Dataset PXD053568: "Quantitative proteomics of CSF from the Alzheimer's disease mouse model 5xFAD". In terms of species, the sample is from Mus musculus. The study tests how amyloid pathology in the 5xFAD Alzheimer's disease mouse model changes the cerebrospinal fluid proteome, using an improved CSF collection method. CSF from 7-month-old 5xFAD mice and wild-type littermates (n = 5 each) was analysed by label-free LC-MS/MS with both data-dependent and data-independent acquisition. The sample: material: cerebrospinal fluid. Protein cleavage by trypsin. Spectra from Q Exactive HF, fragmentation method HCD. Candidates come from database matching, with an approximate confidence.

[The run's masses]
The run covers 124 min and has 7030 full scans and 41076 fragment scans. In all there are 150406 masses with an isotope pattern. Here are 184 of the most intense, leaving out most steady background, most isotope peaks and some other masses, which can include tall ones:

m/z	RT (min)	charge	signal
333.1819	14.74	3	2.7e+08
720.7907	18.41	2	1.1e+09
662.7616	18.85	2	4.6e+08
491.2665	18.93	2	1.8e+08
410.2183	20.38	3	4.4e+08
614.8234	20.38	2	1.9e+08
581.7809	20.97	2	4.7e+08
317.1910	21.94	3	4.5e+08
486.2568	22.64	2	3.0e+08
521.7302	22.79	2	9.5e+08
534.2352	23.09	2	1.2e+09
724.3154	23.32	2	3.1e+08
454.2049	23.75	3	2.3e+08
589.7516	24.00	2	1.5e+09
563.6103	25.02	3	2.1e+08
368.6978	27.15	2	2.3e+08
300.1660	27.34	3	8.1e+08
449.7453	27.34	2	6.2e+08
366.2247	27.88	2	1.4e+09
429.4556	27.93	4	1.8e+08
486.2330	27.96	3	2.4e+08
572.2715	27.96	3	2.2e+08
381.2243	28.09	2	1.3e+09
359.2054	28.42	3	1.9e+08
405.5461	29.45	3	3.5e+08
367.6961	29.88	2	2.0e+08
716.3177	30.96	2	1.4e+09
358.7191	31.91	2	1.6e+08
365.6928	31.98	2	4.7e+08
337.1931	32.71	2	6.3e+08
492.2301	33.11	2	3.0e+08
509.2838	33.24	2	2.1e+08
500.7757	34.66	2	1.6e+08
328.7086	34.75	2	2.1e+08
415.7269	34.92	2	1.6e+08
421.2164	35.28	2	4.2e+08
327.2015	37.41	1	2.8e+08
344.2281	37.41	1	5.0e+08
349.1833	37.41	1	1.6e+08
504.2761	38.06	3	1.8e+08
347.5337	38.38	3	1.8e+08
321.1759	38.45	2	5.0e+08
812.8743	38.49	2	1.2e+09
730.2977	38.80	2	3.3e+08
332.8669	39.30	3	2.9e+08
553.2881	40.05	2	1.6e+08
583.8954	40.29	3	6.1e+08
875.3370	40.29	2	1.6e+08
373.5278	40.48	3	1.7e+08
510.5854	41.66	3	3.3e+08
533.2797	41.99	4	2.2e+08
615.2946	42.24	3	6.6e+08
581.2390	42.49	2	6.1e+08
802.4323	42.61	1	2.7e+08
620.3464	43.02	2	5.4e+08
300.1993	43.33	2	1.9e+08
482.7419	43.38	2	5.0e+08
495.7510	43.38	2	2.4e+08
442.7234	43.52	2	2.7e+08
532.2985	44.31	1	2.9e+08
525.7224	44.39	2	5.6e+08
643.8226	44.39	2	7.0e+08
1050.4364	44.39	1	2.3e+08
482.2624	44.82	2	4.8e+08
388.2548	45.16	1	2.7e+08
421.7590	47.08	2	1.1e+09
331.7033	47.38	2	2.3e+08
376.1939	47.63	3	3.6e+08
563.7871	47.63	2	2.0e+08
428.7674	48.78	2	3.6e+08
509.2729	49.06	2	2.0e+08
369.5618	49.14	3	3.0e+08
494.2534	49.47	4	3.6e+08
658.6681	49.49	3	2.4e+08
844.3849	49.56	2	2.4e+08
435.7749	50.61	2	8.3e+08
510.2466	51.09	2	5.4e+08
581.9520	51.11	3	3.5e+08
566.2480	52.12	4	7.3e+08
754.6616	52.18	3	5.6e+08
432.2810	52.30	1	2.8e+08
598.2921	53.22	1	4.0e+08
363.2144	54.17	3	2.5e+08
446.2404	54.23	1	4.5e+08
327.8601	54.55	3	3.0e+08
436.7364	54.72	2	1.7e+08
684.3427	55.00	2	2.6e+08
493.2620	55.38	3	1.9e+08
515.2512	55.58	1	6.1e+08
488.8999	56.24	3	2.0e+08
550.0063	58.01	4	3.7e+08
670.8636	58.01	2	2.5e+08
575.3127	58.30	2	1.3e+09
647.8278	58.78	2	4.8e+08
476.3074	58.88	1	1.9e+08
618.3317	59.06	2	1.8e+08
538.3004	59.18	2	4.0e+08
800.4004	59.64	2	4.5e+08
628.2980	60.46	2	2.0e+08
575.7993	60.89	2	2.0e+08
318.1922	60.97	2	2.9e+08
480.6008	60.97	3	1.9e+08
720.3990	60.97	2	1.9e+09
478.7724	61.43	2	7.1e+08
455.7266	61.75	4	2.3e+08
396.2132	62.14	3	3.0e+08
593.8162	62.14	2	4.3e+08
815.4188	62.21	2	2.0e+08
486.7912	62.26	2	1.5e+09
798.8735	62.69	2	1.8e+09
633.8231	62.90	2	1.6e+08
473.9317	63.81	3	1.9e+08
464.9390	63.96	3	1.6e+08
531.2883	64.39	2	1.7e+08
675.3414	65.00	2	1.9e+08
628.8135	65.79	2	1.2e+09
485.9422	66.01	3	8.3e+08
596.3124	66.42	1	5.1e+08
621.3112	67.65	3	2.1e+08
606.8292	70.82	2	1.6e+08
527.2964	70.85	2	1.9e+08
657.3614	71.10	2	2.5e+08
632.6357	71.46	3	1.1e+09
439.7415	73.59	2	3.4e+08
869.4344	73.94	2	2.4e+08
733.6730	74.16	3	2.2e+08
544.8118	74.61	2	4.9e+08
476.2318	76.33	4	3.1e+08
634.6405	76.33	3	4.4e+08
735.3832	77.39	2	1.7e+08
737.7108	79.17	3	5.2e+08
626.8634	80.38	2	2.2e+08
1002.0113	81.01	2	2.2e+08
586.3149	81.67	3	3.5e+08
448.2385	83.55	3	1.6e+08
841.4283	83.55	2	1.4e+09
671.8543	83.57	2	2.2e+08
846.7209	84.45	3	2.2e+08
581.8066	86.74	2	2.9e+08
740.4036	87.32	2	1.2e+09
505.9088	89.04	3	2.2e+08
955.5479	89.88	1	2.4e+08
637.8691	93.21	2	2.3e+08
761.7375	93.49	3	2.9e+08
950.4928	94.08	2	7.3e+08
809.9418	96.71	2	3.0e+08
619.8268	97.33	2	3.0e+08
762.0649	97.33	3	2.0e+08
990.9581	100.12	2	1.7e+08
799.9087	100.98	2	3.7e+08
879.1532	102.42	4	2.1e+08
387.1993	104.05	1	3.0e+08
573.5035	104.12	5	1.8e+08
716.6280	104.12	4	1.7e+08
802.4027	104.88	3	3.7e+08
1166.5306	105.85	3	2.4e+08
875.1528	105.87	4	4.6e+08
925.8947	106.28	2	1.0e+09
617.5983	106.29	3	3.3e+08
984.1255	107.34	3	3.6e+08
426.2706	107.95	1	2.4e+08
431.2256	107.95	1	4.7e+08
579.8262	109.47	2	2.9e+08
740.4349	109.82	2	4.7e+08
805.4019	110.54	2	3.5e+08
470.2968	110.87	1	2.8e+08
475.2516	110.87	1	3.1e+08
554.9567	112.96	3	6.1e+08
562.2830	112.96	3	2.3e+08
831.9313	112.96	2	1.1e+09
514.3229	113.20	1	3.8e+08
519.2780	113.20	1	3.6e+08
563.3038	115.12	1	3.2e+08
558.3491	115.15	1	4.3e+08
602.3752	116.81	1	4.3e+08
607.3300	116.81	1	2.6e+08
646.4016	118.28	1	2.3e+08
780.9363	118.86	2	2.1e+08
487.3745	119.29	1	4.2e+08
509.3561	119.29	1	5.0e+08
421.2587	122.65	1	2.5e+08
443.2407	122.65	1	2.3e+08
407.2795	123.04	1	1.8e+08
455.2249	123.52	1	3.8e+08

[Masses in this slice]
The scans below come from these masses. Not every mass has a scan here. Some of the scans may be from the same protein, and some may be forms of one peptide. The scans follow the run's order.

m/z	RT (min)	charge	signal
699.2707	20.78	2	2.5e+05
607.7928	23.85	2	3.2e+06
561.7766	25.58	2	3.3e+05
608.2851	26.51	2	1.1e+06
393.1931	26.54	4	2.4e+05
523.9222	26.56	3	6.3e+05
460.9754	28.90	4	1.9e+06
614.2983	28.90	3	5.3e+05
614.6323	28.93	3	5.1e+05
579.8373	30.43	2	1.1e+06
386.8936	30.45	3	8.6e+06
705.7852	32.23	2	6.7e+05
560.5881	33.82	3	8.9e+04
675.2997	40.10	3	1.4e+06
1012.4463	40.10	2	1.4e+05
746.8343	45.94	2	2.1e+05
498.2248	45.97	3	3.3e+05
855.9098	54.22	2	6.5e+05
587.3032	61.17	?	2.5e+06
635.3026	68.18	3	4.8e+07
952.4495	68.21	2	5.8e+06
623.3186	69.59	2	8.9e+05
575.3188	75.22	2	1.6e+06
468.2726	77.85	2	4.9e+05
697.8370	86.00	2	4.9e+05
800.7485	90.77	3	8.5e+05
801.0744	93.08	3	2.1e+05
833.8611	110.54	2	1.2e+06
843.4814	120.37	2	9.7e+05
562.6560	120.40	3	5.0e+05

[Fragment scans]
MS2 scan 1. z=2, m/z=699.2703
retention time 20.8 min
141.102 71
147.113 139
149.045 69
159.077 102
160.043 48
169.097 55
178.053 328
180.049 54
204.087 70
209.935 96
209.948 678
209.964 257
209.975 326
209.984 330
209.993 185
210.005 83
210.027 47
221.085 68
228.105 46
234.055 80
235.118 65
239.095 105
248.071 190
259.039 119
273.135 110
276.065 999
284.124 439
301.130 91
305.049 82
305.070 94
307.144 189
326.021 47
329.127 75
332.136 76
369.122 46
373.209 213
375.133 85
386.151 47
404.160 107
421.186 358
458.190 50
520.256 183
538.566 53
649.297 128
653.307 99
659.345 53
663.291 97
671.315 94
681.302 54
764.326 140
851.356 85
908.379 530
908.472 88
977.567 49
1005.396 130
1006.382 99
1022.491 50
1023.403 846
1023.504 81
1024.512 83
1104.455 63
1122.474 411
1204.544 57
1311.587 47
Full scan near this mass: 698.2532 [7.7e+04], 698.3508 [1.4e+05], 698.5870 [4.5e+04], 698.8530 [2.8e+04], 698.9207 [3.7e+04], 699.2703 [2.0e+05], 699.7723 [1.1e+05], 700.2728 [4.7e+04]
Fragment ions: 147.113: y1, 307.144: y2, 421.186: y3, 520.256: y4, 649.297: y5, 764.326: y6, 851.356: y7, 908.379: y8, 1023.403: y9, 1122.474: y10, 276.065: b2, 375.133: b3, 404.160: y3-NH3, 1005.396: y9-H2O, 1006.382: y9-NH3, 1104.455: y10-H2O, 248.071: a2, 458.190: int(DEVN)
First choice: DC(+57.02)VDGSDEVNC(+57.02)K (0.99)
From: Very low-density lipoprotein receptor (Vldlr, P98156)

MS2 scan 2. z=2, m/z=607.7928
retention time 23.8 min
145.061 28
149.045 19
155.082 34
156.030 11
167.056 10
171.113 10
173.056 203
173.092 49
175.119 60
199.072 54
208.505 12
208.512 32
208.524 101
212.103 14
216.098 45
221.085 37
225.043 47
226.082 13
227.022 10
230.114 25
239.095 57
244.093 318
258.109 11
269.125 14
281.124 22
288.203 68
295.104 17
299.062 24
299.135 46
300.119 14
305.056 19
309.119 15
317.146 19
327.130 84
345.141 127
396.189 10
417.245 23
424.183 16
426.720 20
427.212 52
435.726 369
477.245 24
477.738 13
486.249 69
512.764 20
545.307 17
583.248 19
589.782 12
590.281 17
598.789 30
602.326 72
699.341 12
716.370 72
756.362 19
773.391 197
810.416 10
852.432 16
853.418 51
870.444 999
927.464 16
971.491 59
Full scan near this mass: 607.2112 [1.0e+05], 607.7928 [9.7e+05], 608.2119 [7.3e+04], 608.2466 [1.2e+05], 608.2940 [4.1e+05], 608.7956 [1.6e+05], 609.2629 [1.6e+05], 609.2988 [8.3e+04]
Fragment ions: 175.119: y1, 288.203: y2, 417.245: y3, 545.307: y4, 602.326: y5, 716.370: y6, 773.391: y7, 870.444: y8, 435.726: y8++, 971.491: y9, 486.249: y9++, 173.056: b2, 244.093: b3, 345.141: b4, 699.341: y6-NH3, 756.362: y7-NH3, 852.432: y8-H2O, 853.418: y8-NH3, 426.720: y8-H2O++, 427.212: y8-NH3++, 477.245: y9-H2O++, 477.738: y9-NH3++, 512.764: y10-H2O++, 226.082: b3-H2O, 327.130: b4-H2O, 424.183: b5-H2O, 145.061: a2, 216.098: a3, 317.146: a4, 598.789: parent-H2O++, 155.082: int(PG), 173.092: int(AT), 212.103: int(GAT-H2O), 230.114: int(GAT), 258.109: int(QE), 269.125: int(PGN), 583.248: int(PGNGQE)
First choice: DGATPGNGQELR (0.99)
From: G-protein coupled receptor 37-like 1 (Gpr37l1, Q99JG2)

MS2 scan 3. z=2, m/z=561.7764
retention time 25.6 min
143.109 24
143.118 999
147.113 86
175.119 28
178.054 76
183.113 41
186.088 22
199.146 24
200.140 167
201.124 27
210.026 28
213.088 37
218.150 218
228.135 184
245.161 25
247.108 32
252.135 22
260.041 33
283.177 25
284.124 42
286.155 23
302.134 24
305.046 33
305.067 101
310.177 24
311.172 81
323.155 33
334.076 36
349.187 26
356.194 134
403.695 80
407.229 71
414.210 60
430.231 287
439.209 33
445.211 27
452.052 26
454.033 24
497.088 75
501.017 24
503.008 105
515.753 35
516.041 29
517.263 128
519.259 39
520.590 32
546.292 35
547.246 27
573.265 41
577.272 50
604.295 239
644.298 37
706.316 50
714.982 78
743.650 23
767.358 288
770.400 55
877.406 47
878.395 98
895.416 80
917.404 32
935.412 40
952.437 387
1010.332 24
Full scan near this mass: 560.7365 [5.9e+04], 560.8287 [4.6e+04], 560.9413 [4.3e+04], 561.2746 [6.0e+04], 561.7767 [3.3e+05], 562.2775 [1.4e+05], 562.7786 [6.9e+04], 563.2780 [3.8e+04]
Fragment ions: none made
First choice: no peptide assigned

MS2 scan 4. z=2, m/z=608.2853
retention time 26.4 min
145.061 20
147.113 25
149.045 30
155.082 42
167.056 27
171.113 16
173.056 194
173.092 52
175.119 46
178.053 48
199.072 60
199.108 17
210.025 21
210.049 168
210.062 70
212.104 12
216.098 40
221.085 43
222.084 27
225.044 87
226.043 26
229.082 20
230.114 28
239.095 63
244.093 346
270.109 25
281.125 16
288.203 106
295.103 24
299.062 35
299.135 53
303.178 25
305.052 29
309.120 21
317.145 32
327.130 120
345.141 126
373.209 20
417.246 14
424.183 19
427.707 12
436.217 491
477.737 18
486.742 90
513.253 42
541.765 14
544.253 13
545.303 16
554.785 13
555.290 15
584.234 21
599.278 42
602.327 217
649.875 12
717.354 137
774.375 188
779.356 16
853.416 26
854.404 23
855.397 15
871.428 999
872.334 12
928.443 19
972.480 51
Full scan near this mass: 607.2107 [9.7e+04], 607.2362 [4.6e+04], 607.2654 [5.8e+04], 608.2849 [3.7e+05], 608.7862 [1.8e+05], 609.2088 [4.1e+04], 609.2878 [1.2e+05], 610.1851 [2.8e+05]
Relative to scan 2, this peptide measures about 0.98 Da heavier. Shared peaks include that scan's b2, b3, b4, y1, y2, y3, y4 and y5. Moved by the same mass, divided by the ion's charge: scan 2's y6 to 717.354, y7 to 774.375, y8 to 871.428, y8++ to 436.217, y9 to 972.480.
Fragment ions: 175.119: y1, 288.203: y2, 417.246: y3, 545.303: y4, 602.327: y5, 717.354: y6, 774.375: y7, 871.428: y8, 436.217: y8++, 972.480: y9, 486.742: y9++, 173.056: b2, 244.093: b3, 345.141: b4, 853.416: y8-H2O, 854.404: y8-NH3, 427.707: y8-NH3++, 477.737: y9-H2O++, 513.253: y10-H2O++, 541.765: y11-H2O++, 327.130: b4-H2O, 424.183: b5-H2O, 145.061: a2, 216.098: a3, 317.145: a4, 599.278: parent-H2O++, 155.082: int(PG), 171.113: int(TP-CO), 173.092: int(AT), 199.108: int(TP), 212.104: int(GAT-H2O), 230.114: int(GAT), 270.109: int(PGN(+0.98)), 584.234: int(PGN(+0.98)GQE)
First choice: DGATPGN(+0.98)GQELR (0.99)
From: G-protein coupled receptor 37-like 1 (Gpr37l1, Q99JG2)

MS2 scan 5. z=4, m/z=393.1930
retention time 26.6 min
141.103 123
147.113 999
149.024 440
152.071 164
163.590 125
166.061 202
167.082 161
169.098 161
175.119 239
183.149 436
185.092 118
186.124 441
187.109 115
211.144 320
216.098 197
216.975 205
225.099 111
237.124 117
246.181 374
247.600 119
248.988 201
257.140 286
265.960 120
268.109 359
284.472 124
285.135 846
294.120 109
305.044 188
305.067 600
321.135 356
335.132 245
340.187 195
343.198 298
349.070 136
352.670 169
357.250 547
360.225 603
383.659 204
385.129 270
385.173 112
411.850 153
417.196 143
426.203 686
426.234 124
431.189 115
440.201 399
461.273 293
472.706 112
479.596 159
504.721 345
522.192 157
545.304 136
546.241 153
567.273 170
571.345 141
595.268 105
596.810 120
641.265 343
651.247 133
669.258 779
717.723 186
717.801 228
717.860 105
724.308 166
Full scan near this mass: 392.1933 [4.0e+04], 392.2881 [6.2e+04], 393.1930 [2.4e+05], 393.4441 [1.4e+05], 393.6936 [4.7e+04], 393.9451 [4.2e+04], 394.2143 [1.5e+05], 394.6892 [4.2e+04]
Fragment ions: 147.113: y1, 246.181: y2, 360.225: y3, 461.273: y4, 285.135: b2, 669.258: b5, 335.132: b5++, 383.659: b6++, 440.201: b7++, 504.721: b8++, 343.198: y3-NH3, 651.247: b5-H2O, 546.241: b9-H2O++, 257.140: a2, 641.265: a5, 340.187: int(PLE), 385.129: int(HSC(+57.02)), 522.192: int(HSC(+57.02)H)
First choice: FHSC(+57.02)HPLETTNVK (0.99)
From: Leukemia inhibitory factor receptor (Lifr, P42703)

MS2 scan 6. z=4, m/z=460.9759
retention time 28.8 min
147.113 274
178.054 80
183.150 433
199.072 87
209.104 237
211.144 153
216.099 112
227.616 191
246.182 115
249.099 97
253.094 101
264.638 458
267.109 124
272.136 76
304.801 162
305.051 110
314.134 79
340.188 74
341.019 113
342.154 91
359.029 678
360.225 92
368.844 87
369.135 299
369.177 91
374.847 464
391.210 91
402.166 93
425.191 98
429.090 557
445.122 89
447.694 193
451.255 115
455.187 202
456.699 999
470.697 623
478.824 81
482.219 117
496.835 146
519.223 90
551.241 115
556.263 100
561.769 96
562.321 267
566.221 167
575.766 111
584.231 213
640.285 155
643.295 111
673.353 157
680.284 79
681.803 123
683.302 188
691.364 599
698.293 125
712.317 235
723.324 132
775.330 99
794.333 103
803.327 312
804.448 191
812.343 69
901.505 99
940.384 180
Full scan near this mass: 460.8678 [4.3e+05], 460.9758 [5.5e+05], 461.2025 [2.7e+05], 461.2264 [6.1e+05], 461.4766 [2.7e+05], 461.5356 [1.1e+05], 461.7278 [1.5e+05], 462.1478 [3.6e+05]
Relative to scan 5, this peptide measures about 271.13 Da heavier. The peaks in common include that scan's y1, y2 and y3. Shifted by that mass, divided by the ion's charge: that scan's b2 to 556.263 (b4 here), b5 to 940.384 (b7 here), b5++ to 470.697 (b7++ here), b6++ to 519.223 (b8++ here), b7++ to 575.766 (b9++ here).
Fragment ions: 147.113: y1, 246.182: y2, 360.225: y3, 562.321: y5, 691.364: y6, 804.448: y7, 901.505: y8, 451.255: y8++, 272.136: b2, 556.263: b4, 643.295: b5, 803.327: b6, 402.166: b6++, 940.384: b7, 470.697: b7++, 314.134: b7+++, 519.223: b8++, 575.766: b9++, 640.285: b10++, 673.353: y6-H2O, 681.803: b11-H2O++, 391.210: a3, 775.330: a6, 340.188: int(PLE)
First choice: DRFHSC(+57.02)HPLETTNVK (0.99)
From: Leukemia inhibitory factor receptor (Lifr, P42703)

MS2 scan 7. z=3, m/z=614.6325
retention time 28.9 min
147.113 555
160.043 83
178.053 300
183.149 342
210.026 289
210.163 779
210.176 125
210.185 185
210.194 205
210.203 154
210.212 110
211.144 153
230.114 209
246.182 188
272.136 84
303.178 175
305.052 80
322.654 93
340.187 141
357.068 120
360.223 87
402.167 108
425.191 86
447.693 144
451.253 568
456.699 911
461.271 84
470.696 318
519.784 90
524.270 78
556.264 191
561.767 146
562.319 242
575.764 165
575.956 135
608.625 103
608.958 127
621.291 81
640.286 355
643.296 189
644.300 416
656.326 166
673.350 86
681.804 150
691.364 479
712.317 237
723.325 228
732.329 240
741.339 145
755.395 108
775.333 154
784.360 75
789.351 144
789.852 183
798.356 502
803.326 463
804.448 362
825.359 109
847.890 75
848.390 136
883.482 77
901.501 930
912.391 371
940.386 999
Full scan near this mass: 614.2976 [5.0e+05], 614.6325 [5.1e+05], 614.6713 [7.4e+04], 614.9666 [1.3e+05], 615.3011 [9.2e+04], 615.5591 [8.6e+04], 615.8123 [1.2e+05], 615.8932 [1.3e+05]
Fragment ions: 147.113: y1, 246.182: y2, 360.223: y3, 461.271: y4, 562.319: y5, 691.364: y6, 804.448: y7, 901.501: y8, 451.253: y8++, 519.784: y9++, 575.956: y14+++, 272.136: b2, 556.264: b4, 643.296: b5, 803.326: b6, 402.167: b6++, 940.386: b7, 470.696: b7++, 575.764: b9++, 640.286: b10++, 741.339: b12++, 798.356: b13++, 847.890: b14++, 673.350: y6-H2O, 883.482: y8-H2O, 681.804: b11-H2O++, 732.329: b12-H2O++, 789.351: b13-H2O++, 775.333: a6, 912.391: a7, 608.625: parent-NH3+++, 183.149: int(PL-CO), 211.144: int(PL), 340.187: int(PLE), 656.326: int(PLETTN), 608.958: parent-NH3+++ isotope, 644.300: b5 isotope, 789.852: b13-H2O++ isotope, 848.390: b14++ isotope
First choice: DRFHSC(+57.02)HPLETTNVK with an M+1 precursor (0.99)
From: Leukemia inhibitory factor receptor (Lifr, P42703)

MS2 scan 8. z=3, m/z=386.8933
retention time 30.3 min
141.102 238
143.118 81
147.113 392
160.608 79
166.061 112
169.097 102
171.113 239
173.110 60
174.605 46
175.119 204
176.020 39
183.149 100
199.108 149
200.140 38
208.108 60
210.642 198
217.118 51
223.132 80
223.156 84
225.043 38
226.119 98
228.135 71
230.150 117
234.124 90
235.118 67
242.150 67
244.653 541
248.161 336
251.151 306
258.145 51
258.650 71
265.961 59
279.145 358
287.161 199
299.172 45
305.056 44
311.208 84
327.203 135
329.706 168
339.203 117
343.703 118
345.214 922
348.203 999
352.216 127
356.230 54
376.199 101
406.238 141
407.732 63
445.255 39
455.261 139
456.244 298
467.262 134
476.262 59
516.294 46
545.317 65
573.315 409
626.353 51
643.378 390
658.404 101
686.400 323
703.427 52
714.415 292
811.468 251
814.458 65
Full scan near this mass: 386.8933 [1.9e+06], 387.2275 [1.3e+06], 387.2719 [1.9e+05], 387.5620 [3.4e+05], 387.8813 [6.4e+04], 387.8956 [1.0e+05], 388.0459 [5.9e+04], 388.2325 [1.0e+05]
Fragment ions: 147.113: y1, 248.161: y2, 345.214: y3, 173.110: y3++, 643.378: y6, 714.415: y7, 811.468: y8, 406.238: y8++, 348.203: b3, 174.605: b3++, 445.255: b4, 223.132: b4++, 516.294: b5, 258.650: b5++, 573.315: b6, 287.161: b6++, 686.400: b7, 343.703: b7++, 814.458: b8, 407.732: b8++, 230.150: y2-H2O, 327.203: y3-H2O, 455.261: y4-H2O, 456.244: y4-NH3, 228.135: y4-H2O++, 626.353: y6-NH3, 183.149: a2, 545.317: a6, 658.404: a7, 141.102: int(PA-CO), 143.118: int(GL-CO), 169.097: int(PA), 171.113: int(GL), 199.108: int(PT), 223.156: int(IH-CO), 226.119: int(QP), 235.118: int(HP), 242.150: int(LQ), 251.151: int(IH), 299.172: int(GLQ), 339.203: int(LQP), 467.262: int(PAGLQ)
First choice: PIHPAGLQPTK (0.99)
From: G-protein coupled receptor 37-like 1 (Gpr37l1, Q99JG2)

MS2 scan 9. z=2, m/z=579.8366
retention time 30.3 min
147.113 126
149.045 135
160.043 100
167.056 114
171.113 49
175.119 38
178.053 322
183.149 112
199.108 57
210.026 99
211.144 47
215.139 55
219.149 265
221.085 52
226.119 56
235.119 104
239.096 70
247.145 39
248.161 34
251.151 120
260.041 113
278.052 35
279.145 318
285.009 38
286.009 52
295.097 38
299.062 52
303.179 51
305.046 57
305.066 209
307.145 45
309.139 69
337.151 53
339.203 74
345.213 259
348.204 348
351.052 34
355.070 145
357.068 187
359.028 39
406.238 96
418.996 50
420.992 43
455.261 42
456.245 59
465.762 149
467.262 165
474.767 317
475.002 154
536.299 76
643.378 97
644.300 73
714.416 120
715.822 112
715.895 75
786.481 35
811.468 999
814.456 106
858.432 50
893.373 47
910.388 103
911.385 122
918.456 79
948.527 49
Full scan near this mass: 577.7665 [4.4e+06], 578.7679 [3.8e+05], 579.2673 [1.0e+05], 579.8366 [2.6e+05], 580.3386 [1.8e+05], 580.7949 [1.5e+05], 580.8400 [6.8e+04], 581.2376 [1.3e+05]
The same neutral mass as scan 8, in a different charge state and at about the same time. Recurring here: that scan's b8, y1, y2, y3, y6, y7, y8 and y8++.
Fragment ions: 147.113: y1, 248.161: y2, 345.213: y3, 643.378: y6, 714.416: y7, 811.468: y8, 406.238: y8++, 948.527: y9, 474.767: y9++, 211.144: b2, 348.204: b3, 814.456: b8, 455.261: y4-H2O, 456.245: y4-NH3, 465.762: y9-H2O++, 183.149: a2, 226.119: int(PAG), 339.203: int(LQP), 467.262: int(PAGLQ)
First choice: PIHPAGLQPTK (0.99)
From: G-protein coupled receptor 37-like 1 (Gpr37l1, Q99JG2)

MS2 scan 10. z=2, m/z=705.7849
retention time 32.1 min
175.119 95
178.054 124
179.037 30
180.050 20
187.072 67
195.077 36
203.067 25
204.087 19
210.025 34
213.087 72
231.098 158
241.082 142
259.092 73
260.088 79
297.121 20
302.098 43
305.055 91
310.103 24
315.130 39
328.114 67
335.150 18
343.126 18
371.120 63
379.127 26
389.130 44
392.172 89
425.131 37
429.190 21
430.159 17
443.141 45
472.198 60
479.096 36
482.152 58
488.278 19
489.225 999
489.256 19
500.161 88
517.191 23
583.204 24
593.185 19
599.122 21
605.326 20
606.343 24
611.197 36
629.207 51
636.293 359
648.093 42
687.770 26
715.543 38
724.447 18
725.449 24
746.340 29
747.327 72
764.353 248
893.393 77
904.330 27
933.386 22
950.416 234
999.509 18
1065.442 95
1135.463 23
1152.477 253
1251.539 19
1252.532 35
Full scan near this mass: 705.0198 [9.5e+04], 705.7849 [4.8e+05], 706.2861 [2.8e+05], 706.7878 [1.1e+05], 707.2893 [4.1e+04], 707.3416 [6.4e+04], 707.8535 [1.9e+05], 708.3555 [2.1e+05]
Fragment ions: 175.119: y1, 335.150: y2, 392.172: y3, 489.225: y4, 636.293: y5, 764.353: y6, 893.393: y7, 950.416: y8, 1065.442: y9, 1152.477: y10, 259.092: b2, 472.198: y4-NH3, 747.327: y6-NH3, 933.386: y8-NH3, 241.082: b2-H2O, 328.114: b3-H2O, 443.141: b4-H2O, 500.161: b5-H2O, 629.207: b6-H2O, 904.330: b8-H2O, 231.098: a2, 187.072: int(GE), 203.067: int(SD), 260.088: int(SDG), 297.121: int(GEQ-H2O), 302.098: int(DGE), 315.130: int(GEQ), 389.130: int(ESDG), 430.159: int(DGEQ)
First choice: EESDGEQFPGC(+57.02)R (0.99)
From: Spondin-1 (Spon1, Q8VCC9)

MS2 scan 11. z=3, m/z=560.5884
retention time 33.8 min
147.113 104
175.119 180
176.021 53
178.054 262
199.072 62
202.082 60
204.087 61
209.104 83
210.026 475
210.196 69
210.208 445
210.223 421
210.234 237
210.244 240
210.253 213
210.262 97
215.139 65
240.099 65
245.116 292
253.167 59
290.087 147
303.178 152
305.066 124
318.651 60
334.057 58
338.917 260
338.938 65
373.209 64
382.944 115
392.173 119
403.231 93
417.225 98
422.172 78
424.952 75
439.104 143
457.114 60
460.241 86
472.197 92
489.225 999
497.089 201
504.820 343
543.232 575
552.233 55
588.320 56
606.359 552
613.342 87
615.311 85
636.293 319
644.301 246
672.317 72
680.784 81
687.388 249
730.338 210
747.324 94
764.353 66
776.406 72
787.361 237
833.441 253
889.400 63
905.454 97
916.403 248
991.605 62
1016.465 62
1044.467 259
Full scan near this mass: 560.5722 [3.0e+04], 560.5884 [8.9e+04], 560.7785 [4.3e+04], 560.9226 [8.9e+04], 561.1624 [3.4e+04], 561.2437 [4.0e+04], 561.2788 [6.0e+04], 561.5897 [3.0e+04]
Relative to scan 10, this peptide measures about 269.19 Da heavier. Recurring here: that scan's y1, y3, y4, y5 and y6.
Fragment ions: 175.119: y1, 392.173: y3, 489.225: y4, 245.116: y4++, 636.293: y5, 318.651: y5++, 764.353: y6, 615.311: b5, 730.338: b6, 787.361: b7, 916.403: b8, 1044.467: b9, 472.197: y4-NH3, 747.324: y6-NH3, 253.167: b2-NH3, 1016.465: a9
First choice: LREESDGEQFPGC(+57.02)R (0.99)
From: Spondin-1 (Spon1, Q8VCC9)

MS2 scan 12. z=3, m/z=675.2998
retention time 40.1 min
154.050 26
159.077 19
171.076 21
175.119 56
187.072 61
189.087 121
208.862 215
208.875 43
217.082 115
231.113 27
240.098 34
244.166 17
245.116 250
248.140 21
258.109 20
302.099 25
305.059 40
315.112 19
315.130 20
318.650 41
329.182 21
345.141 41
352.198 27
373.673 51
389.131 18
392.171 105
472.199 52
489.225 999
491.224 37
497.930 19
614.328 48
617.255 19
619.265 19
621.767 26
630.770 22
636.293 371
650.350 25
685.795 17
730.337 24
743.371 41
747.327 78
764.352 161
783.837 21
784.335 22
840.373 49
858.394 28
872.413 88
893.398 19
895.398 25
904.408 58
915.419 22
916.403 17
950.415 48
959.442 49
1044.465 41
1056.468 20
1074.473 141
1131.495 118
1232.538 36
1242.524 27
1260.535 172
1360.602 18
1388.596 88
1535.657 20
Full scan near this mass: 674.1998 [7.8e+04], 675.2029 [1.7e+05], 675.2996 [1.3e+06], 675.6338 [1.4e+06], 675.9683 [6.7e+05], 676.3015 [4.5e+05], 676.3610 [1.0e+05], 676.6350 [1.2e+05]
Relative to scan 11, this peptide measures about 344.13 Da heavier. Shared peaks include scan 11's y1, y3, y4, y4++, y5, y5++ and y6. Shifted by that mass: that scan's b5 to 959.442 (b8 here), b6 to 1074.473 (b9 here), b7 to 1131.495 (b10 here), b8 to 1260.535 (b11 here), b9 to 1388.596 (b12 here).
Fragment ions: 175.119: y1, 392.171: y3, 489.225: y4, 245.116: y4++, 636.293: y5, 318.650: y5++, 764.352: y6, 893.398: y7, 950.415: y8, 783.837: y13++, 840.373: y14++, 904.408: y15++, 217.082: b2, 345.141: b3, 614.328: b5, 743.371: b6, 872.413: b7, 959.442: b8, 1074.473: b9, 1131.495: b10, 1260.535: b11, 630.770: b11++, 1388.596: b12, 1535.657: b13, 472.199: y4-NH3, 619.265: y5-NH3, 747.327: y6-NH3, 895.398: y15-H2O++, 1056.468: b9-H2O, 1242.524: b11-H2O, 621.767: b11-H2O++, 685.795: b12-H2O++, 189.087: a2, 1232.538: a11, 1360.602: a12, 159.077: int(GE-CO), 187.072: int(GE), 240.098: int(EQ-H2O), 258.109: int(EQ), 302.099: int(DGE), 315.112: int(PGC(+57.02)), 315.130: int(GEQ), 389.131: int(ESDG), 784.335: y13++ isotope
First choice: SEQLREESDGEQFPGC(+57.02)R (0.99)
From: Spondin-1 (Spon1, Q8VCC9)

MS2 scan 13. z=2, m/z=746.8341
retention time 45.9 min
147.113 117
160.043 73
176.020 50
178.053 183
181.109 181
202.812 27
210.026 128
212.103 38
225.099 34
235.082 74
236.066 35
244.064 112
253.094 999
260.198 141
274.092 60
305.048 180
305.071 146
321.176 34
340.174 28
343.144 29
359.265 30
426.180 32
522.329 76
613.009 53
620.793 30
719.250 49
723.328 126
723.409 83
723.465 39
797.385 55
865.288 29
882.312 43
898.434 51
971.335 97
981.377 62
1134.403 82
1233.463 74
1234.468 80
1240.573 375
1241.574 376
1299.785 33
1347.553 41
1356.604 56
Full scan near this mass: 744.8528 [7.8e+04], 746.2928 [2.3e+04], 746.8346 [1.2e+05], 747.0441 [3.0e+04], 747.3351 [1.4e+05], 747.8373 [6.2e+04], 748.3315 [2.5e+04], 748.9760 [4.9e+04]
Fragment ions: 147.113: y1, 260.198: y2, 359.265: y3, 522.329: y4, 797.385: y6, 898.434: y7, 1240.573: y10, 620.793: y10++, 253.094: b2, 971.335: b8, 1134.403: b9, 1233.463: b10, 235.082: b2-H2O, 225.099: a2, 212.103: int(PN), 343.144: int(PNM), 719.250: int(PNMTC(+57.02)D), 1234.468: b10 isotope, 1241.574: y10 isotope
First choice: HDPNMTC(+57.02)DYVIK (0.99)
From: Leukemia inhibitory factor receptor (Lifr, P42703)

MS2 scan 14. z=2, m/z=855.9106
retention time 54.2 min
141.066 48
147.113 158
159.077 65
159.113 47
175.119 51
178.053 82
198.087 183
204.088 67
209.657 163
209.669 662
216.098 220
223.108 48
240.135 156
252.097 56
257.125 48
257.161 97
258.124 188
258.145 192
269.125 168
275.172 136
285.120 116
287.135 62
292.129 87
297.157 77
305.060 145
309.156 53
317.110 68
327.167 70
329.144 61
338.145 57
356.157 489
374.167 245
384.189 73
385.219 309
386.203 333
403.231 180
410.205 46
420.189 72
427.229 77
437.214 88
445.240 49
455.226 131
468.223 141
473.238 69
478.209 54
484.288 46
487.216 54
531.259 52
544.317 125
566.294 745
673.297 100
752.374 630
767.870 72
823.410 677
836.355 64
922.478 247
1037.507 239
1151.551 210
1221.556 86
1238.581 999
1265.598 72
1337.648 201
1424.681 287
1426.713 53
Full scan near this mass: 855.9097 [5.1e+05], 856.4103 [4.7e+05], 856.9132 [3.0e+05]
Fragment ions: 147.113: y1, 275.172: y2, 403.231: y3, 566.294: y4, 752.374: y5, 823.410: y6, 922.478: y7, 1037.507: y8, 1151.551: y9, 1238.581: y10, 1337.648: y11, 1424.681: y12, 159.077: b2, 287.135: b3, 374.167: b4, 473.238: b5, 257.161: y2-H2O, 258.145: y2-NH3, 385.219: y3-H2O, 386.203: y3-NH3, 1221.556: y10-NH3, 767.870: y13-H2O++, 141.066: b2-H2O, 269.125: b3-H2O, 356.157: b4-H2O, 455.226: b5-H2O, 445.240: a5, 198.087: int(SQ-H2O), 216.098: int(SQ), 257.125: int(QQ), 258.124: int(AW), 292.129: int(YQ), 317.110: int(SND), 329.144: int(NDV), 420.189: int(YQQ), 478.209: int(WYQ)
First choice: ASQSVSNDVAWYQQK (0.99)
From: Immunoglobulin kappa variable 6-32 (Igkv6-32, A0A140T8N9)

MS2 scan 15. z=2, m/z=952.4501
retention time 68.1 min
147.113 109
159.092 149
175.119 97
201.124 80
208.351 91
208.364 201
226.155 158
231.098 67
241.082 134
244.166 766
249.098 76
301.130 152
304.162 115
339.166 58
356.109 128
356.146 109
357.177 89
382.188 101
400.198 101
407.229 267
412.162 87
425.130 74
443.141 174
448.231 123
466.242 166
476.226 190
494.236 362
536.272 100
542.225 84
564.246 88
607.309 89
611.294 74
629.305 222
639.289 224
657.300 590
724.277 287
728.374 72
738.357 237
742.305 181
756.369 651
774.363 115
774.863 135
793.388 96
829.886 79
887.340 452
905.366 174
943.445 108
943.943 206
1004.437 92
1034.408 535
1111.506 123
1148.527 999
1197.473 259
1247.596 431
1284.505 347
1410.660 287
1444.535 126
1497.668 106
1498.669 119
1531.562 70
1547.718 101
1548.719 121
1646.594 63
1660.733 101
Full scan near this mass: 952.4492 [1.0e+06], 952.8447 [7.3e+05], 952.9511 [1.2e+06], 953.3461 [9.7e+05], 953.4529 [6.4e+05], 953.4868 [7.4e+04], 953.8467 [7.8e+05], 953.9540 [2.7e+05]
Fragment ions: 147.113: y1, 244.166: y2, 407.229: y3, 536.272: y4, 607.309: y5, 793.388: y6, 1148.527: y9, 1247.596: y10, 1410.660: y11, 1547.718: y12, 774.363: y12++, 357.177: b3, 494.236: b4, 657.300: b5, 756.369: b6, 1111.506: b9, 1497.668: b12, 1660.733: b13, 226.155: y2-H2O, 829.886: y13-NH3++, 339.166: b3-H2O, 476.226: b4-H2O, 639.289: b5-H2O, 738.357: b6-H2O, 201.124: a2, 466.242: a4, 629.305: a5, 728.374: a6, 943.445: parent-H2O++, 943.943: parent-NH3++, 301.130: int(HY), 356.146: int(PEE), 400.198: int(HYV), 542.225: int(PEEW), 742.305: int(PEEWAE), 159.092: immonium W, 774.863: y12++ isotope, 1498.669: b12 isotope, 1548.719: y12 isotope
First choice: EVQHYVPEEWAEYPK (0.99)
From: G-protein coupled receptor 37-like 1 (Gpr37l1, Q99JG2)

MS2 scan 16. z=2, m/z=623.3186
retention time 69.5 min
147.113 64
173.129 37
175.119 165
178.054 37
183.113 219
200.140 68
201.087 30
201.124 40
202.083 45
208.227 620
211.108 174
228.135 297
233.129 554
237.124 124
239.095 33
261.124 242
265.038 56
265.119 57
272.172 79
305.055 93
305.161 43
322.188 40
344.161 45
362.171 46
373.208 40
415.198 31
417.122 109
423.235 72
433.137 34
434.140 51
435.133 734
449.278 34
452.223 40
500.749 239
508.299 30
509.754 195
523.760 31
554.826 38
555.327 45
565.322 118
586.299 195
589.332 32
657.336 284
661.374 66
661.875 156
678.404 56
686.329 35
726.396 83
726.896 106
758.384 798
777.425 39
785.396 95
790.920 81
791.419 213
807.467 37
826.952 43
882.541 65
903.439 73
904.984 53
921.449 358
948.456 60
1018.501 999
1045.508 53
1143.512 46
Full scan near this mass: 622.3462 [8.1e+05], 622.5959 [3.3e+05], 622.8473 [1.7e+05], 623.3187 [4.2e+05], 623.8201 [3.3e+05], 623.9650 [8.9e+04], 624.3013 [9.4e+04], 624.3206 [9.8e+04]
Fragment ions: 175.119: y1, 322.188: y2, 423.235: y3, 586.299: y4, 657.336: y5, 758.384: y6, 921.449: y7, 1018.501: y8, 509.754: y8++, 228.135: b2, 305.161: y2-NH3, 903.439: y7-H2O, 452.223: y7-H2O++, 500.749: y8-H2O++, 211.108: b2-NH3, 200.140: a2, 233.129: int(PY-CO), 237.124: int(YT-CO), 261.124: int(PY), 265.119: int(YT), 344.161: int(PYT-H2O), 362.171: int(PYT)
First choice: LNPYTAYTFR (0.99)
From: Leukemia inhibitory factor receptor (Lifr, P42703)

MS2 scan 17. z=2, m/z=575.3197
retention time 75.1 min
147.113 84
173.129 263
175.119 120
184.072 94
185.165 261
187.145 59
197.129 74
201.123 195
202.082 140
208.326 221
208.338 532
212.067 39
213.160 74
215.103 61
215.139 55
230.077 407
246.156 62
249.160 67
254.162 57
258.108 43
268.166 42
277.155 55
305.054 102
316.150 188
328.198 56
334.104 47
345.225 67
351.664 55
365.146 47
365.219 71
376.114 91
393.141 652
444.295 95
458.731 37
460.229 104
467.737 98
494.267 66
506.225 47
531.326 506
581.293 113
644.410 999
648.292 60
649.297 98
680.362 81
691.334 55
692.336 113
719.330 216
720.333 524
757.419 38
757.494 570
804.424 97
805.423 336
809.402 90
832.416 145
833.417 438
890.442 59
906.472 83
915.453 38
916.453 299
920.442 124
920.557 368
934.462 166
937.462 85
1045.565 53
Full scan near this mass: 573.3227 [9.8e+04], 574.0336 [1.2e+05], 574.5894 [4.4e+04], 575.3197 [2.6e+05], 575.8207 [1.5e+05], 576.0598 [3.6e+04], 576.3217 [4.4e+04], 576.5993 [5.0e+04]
Fragment ions: 175.119: y1, 246.156: y2, 345.225: y3, 444.295: y4, 531.326: y5, 644.410: y6, 757.494: y7, 920.557: y8, 230.077: b2, 393.141: b3, 506.225: b4, 328.198: y3-NH3, 212.067: b2-H2O, 376.114: b3-NH3, 202.082: a2, 365.146: a3, 173.129: int(IS-CO), 201.123: int(IS), 249.160: int(YI-CO), 277.155: int(YI)
First choice: NDYIISVVAR (0.99)
From: Leukemia inhibitory factor receptor (Lifr, P42703)

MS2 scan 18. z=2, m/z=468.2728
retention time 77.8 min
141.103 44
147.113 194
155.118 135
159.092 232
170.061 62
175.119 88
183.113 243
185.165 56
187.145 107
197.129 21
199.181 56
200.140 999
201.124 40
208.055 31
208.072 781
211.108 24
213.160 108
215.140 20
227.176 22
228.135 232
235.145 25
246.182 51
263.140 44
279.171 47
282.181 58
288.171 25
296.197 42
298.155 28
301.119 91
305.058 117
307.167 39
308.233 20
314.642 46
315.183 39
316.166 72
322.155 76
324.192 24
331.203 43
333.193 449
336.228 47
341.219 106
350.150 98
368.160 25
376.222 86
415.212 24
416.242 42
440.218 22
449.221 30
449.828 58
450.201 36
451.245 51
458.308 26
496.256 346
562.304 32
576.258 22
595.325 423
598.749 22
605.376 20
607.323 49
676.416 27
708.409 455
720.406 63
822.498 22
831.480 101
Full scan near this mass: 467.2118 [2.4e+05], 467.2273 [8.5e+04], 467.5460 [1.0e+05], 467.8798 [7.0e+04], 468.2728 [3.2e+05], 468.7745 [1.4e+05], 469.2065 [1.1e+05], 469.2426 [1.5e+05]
Fragment ions: 147.113: y1, 333.193: y2, 496.256: y3, 595.325: y4, 708.409: y5, 228.135: b2, 341.219: b3, 315.183: y2-H2O, 316.166: y2-NH3, 211.108: b2-NH3, 324.192: b3-NH3, 200.140: a2, 185.165: int(IV-CO), 199.181: int(LI-CO), 213.160: int(IV), 227.176: int(LI), 235.145: int(VY-CO), 263.140: int(VY), 322.155: int(YW-CO), 350.150: int(YW), 376.222: int(IVY), 449.221: int(VYW), 562.304: int(IVYW), 159.092: immonium W
First choice: NLIVYWK (0.98)
From: Leukemia inhibitory factor receptor (Lifr, P42703)

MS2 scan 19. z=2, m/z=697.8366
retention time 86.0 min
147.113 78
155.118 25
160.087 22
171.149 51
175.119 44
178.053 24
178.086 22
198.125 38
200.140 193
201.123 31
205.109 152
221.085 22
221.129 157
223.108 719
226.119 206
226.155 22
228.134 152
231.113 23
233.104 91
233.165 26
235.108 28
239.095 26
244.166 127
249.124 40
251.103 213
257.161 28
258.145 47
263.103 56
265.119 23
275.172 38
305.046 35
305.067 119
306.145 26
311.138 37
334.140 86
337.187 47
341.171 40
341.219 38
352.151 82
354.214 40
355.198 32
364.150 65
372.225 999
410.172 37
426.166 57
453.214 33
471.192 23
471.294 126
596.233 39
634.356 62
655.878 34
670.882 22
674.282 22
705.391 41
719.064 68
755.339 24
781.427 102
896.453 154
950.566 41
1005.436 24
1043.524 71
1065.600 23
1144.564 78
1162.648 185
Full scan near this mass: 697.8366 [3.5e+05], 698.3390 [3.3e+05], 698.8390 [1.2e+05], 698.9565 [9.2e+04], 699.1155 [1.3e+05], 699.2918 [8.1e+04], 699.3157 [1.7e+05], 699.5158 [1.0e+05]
Fragment ions: 147.113: y1, 275.172: y2, 372.225: y3, 471.294: y4, 634.356: y5, 781.427: y6, 896.453: y7, 1043.524: y8, 1144.564: y9, 251.103: b2, 352.151: b3, 257.161: y2-H2O, 258.145: y2-NH3, 354.214: y3-H2O, 355.198: y3-NH3, 334.140: b3-H2O, 596.233: b5-H2O, 1005.436: b8-H2O, 223.108: a2, 198.125: int(PQ-CO), 221.129: int(TF-CO), 226.119: int(PQ), 231.113: int(TF-H2O), 235.108: int(FD-CO), 249.124: int(TF), 263.103: int(FD), 265.119: int(YT), 311.138: int(FY), 364.150: int(TFD), 410.172: int(FDF), 426.166: int(DFY)
First choice: SYTFDFYVPQK (0.99)
From: Out at first protein homolog (Oaf, Q8QZR4)

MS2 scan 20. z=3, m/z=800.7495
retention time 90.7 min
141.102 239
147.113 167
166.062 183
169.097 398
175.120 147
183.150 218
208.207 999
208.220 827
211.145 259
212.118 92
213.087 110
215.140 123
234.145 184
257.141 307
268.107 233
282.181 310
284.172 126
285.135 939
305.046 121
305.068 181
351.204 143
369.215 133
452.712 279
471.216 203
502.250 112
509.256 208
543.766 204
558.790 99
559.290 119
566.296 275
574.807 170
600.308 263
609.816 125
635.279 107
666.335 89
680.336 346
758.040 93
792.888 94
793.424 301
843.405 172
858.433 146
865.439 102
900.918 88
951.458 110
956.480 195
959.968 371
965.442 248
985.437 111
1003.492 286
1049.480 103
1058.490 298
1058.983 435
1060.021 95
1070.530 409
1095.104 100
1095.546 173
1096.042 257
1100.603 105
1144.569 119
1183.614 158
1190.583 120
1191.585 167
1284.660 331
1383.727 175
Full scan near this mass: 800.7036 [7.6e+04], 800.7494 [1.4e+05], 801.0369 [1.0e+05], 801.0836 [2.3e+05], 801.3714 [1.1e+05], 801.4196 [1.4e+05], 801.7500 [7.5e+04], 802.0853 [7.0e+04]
Fragment ions: 147.113: y1, 234.145: y2, 566.296: y5, 680.336: y6, 793.424: y7, 956.480: y8, 1070.530: y9, 1183.614: y10, 1284.660: y11, 1383.727: y12, 959.968: y17++, 1003.492: y18++, 1060.021: y19++, 1095.546: y20++, 211.145: b2, 282.181: b3, 509.256: b10++, 558.790: b11++, 951.458: y17-NH3++, 600.308: b12-H2O++, 183.150: a2, 369.215: int(PALS), 635.279: int(PGDHEV), 559.290: b11++ isotope, 1096.042: y20++ isotope
First choice: IPALSPGDHEVTINYLNGFQSK (0.99)
From: Leukemia inhibitory factor receptor (Lifr, P42703)

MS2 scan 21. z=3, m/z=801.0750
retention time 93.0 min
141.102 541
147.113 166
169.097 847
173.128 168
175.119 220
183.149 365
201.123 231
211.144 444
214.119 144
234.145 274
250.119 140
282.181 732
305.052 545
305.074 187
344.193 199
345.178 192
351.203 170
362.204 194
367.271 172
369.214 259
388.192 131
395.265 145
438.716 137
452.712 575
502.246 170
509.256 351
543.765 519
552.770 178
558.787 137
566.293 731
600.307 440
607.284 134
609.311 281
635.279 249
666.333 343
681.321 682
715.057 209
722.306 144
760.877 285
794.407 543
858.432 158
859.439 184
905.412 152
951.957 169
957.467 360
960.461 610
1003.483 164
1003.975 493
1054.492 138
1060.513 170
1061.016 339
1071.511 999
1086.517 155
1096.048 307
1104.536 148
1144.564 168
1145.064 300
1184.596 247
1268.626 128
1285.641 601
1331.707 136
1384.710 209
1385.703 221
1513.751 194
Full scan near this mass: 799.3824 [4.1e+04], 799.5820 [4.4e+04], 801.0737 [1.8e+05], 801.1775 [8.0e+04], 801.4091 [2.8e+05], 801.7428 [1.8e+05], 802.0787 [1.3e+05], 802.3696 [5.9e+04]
Against scan 20, this peptide measures about 0.98 Da heavier. Recurring here: that scan's b2, b3, b10++, b11++, y1, y2 and y5. Shifted by that mass: that scan's y6 to 681.321, y7 to 794.407, y8 to 957.467, y9 to 1071.511, y10 to 1184.596.
Fragment ions: 147.113: y1, 234.145: y2, 362.204: y3, 566.293: y5, 681.321: y6, 794.407: y7, 957.467: y8, 1071.511: y9, 1184.596: y10, 1285.641: y11, 1384.710: y12, 1513.751: y13, 960.461: y17++, 1003.975: y18++, 1060.513: y19++, 1144.564: y21++, 211.144: b2, 282.181: b3, 395.265: b4, 509.256: b10++, 558.787: b11++, 609.311: b12++, 344.193: y3-H2O, 345.178: y3-NH3, 1054.492: y9-NH3, 1268.626: y11-NH3, 600.307: b12-H2O++, 183.149: a2, 367.271: a4, 141.102: int(PA-CO), 169.097: int(PA), 173.128: int(LS-CO), 201.123: int(LS), 369.214: int(PALS), 635.279: int(PGDHEV), 1061.016: y19++ isotope, 1145.064: y21++ isotope, 1385.703: y12 isotope
First choice: IPALSPGDHEVTINYLN(+0.98)GFQSK (0.99)
From: Leukemia inhibitory factor receptor (Lifr, P42703)

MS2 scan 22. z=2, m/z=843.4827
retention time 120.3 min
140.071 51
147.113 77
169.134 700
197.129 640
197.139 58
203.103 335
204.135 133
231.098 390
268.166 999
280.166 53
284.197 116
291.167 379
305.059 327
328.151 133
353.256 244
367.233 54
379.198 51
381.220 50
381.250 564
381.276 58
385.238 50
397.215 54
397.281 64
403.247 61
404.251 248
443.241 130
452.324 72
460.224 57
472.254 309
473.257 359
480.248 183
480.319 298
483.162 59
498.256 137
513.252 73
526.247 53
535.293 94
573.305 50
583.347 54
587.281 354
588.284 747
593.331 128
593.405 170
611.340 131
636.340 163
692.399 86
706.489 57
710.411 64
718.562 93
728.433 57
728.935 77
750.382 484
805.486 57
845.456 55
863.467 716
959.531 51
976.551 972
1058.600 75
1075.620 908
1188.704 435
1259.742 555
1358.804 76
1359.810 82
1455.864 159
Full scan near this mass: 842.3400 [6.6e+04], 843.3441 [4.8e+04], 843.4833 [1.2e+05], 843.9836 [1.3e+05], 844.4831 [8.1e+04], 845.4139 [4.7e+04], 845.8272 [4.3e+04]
Fragment ions: 147.113: y1, 204.135: y2, 291.167: y3, 404.251: y4, 535.293: y5, 636.340: y6, 750.382: y7, 863.467: y8, 976.551: y9, 1075.620: y10, 1188.704: y11, 1259.742: y12, 1358.804: y13, 1455.864: y14, 728.433: y14++, 231.098: b2, 328.151: b3, 498.256: b5, 611.340: b6, 710.411: b7, 845.456: y8-H2O, 959.531: y9-NH3, 1058.600: y10-NH3, 480.248: b5-H2O, 593.331: b6-H2O, 692.399: b7-H2O, 805.486: b8-H2O, 203.103: a2, 583.347: a6, 169.134: int(PV-CO), 197.129: int(PV), 268.166: int(PVA), 284.197: int(VAL), 381.250: int(PVAL), 397.281: int(ALVL), 460.224: int(LNTM), 480.319: int(PVALV), 593.405: int(PVALVL), 728.935: y14++ isotope, 1359.810: y13 isotope
First choice: TEPVALVLLNTMLSGK (0.99)
From: Leukemia inhibitory factor receptor (Lifr, P42703)

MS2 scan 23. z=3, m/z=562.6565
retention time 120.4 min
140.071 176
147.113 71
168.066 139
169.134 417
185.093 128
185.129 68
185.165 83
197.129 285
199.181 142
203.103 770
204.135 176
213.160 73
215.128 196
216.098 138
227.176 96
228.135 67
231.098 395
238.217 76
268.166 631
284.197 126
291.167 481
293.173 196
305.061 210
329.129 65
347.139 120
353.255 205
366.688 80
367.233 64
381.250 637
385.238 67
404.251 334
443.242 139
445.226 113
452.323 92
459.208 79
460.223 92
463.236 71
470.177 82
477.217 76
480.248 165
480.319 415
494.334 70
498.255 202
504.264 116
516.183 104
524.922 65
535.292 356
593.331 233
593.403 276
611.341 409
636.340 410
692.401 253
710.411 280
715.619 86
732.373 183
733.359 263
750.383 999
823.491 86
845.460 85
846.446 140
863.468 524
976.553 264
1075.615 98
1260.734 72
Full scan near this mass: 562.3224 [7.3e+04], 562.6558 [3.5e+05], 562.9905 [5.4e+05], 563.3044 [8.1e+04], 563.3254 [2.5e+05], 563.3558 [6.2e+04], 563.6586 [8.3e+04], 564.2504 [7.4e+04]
The same neutral mass as scan 22, in a different charge state and at about the same time. The peaks in common include scan 22's y3, y4, y5, y6, y7, y8, y9 and y10.
Fragment ions: 147.113: y1, 204.135: y2, 291.167: y3, 404.251: y4, 535.292: y5, 636.340: y6, 750.383: y7, 863.468: y8, 976.553: y9, 1075.615: y10, 231.098: b2, 498.255: b5, 611.341: b6, 710.411: b7, 823.491: b8, 732.373: y7-H2O, 733.359: y7-NH3, 366.688: y7-H2O++, 845.460: y8-H2O, 846.446: y8-NH3, 480.248: b5-H2O, 593.331: b6-H2O, 692.401: b7-H2O, 203.103: a2, 169.134: int(PV-CO), 185.129: int(AL), 185.165: int(LV-CO), 197.129: int(PV), 199.181: int(LL-CO), 213.160: int(LV), 216.098: int(NT), 227.176: int(LL), 228.135: int(LN), 268.166: int(PVA), 284.197: int(VAL), 329.129: int(NTM-H2O), 347.139: int(NTM), 381.250: int(PVAL), 460.223: int(LNTM), 480.319: int(PVALV), 593.403: int(PVALVL)
First choice: TEPVALVLLNTMLSGK (0.99)
From: Leukemia inhibitory factor receptor (Lifr, P42703)

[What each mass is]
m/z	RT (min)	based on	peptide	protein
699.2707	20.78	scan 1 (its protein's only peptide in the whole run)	DC(+57.02)VDGSDEVNC(+57.02)K	Vldlr (rests on one peptide)
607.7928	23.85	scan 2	DGATPGNGQELR	Gpr37l1
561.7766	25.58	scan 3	no label	-
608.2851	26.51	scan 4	DGATPGN(+0.98)GQELR	Gpr37l1
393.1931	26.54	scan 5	FHSC(+57.02)HPLETTNVK	Lifr
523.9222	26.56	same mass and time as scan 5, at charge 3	FHSC(+57.02)HPLETTNVK	Lifr
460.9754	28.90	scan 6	DRFHSC(+57.02)HPLETTNVK	Lifr
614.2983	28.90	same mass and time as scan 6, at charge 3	DRFHSC(+57.02)HPLETTNVK	Lifr
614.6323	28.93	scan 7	DRFHSC(+57.02)HPLETTNVK with an M+1 precursor	Lifr
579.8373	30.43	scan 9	PIHPAGLQPTK	Gpr37l1
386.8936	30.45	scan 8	PIHPAGLQPTK	Gpr37l1
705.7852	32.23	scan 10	EESDGEQFPGC(+57.02)R	Spon1
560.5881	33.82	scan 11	LREESDGEQFPGC(+57.02)R	Spon1
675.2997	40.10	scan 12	SEQLREESDGEQFPGC(+57.02)R	Spon1
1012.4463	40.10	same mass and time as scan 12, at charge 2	SEQLREESDGEQFPGC(+57.02)R	Spon1
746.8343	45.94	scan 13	HDPNMTC(+57.02)DYVIK	Lifr
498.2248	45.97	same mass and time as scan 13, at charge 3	HDPNMTC(+57.02)DYVIK	Lifr
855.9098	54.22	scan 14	ASQSVSNDVAWYQQK	Igkv6-32
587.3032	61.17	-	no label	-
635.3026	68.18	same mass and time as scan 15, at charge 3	EVQHYVPEEWAEYPK	Gpr37l1
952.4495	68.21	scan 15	EVQHYVPEEWAEYPK	Gpr37l1
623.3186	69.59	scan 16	LNPYTAYTFR	Lifr
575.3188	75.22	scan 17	NDYIISVVAR	Lifr
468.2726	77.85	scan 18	NLIVYWK	Lifr
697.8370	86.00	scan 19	SYTFDFYVPQK	Oaf
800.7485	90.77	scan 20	IPALSPGDHEVTINYLNGFQSK	Lifr
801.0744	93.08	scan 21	IPALSPGDHEVTINYLN(+0.98)GFQSK	Lifr
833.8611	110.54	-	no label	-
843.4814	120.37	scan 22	TEPVALVLLNTMLSGK	Lifr
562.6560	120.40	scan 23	TEPVALVLLNTMLSGK	Lifr

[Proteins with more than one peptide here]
- Scans 2, 4, 8, 9 and 15: 3 peptides of G-protein coupled receptor 37-like 1 (Gpr37l1, Q99JG2). These scans cover residues 55-80 and 92-103 of its 481 residues.
- Scans 5, 6, 7, 13, 16, 17, 18, 20, 21, 22 and 23: 8 peptides of Leukemia inhibitory factor receptor (Lifr, P42703). These scans cover residues 83-119, 177-192, 494-503, 546-552, 596-605 and 644-655 of its 1092 residues.
- Scans 10, 11 and 12: 3 peptides of Spondin-1 (Spon1, Q8VCC9). These scans cover residues 740-756 of its 807 residues.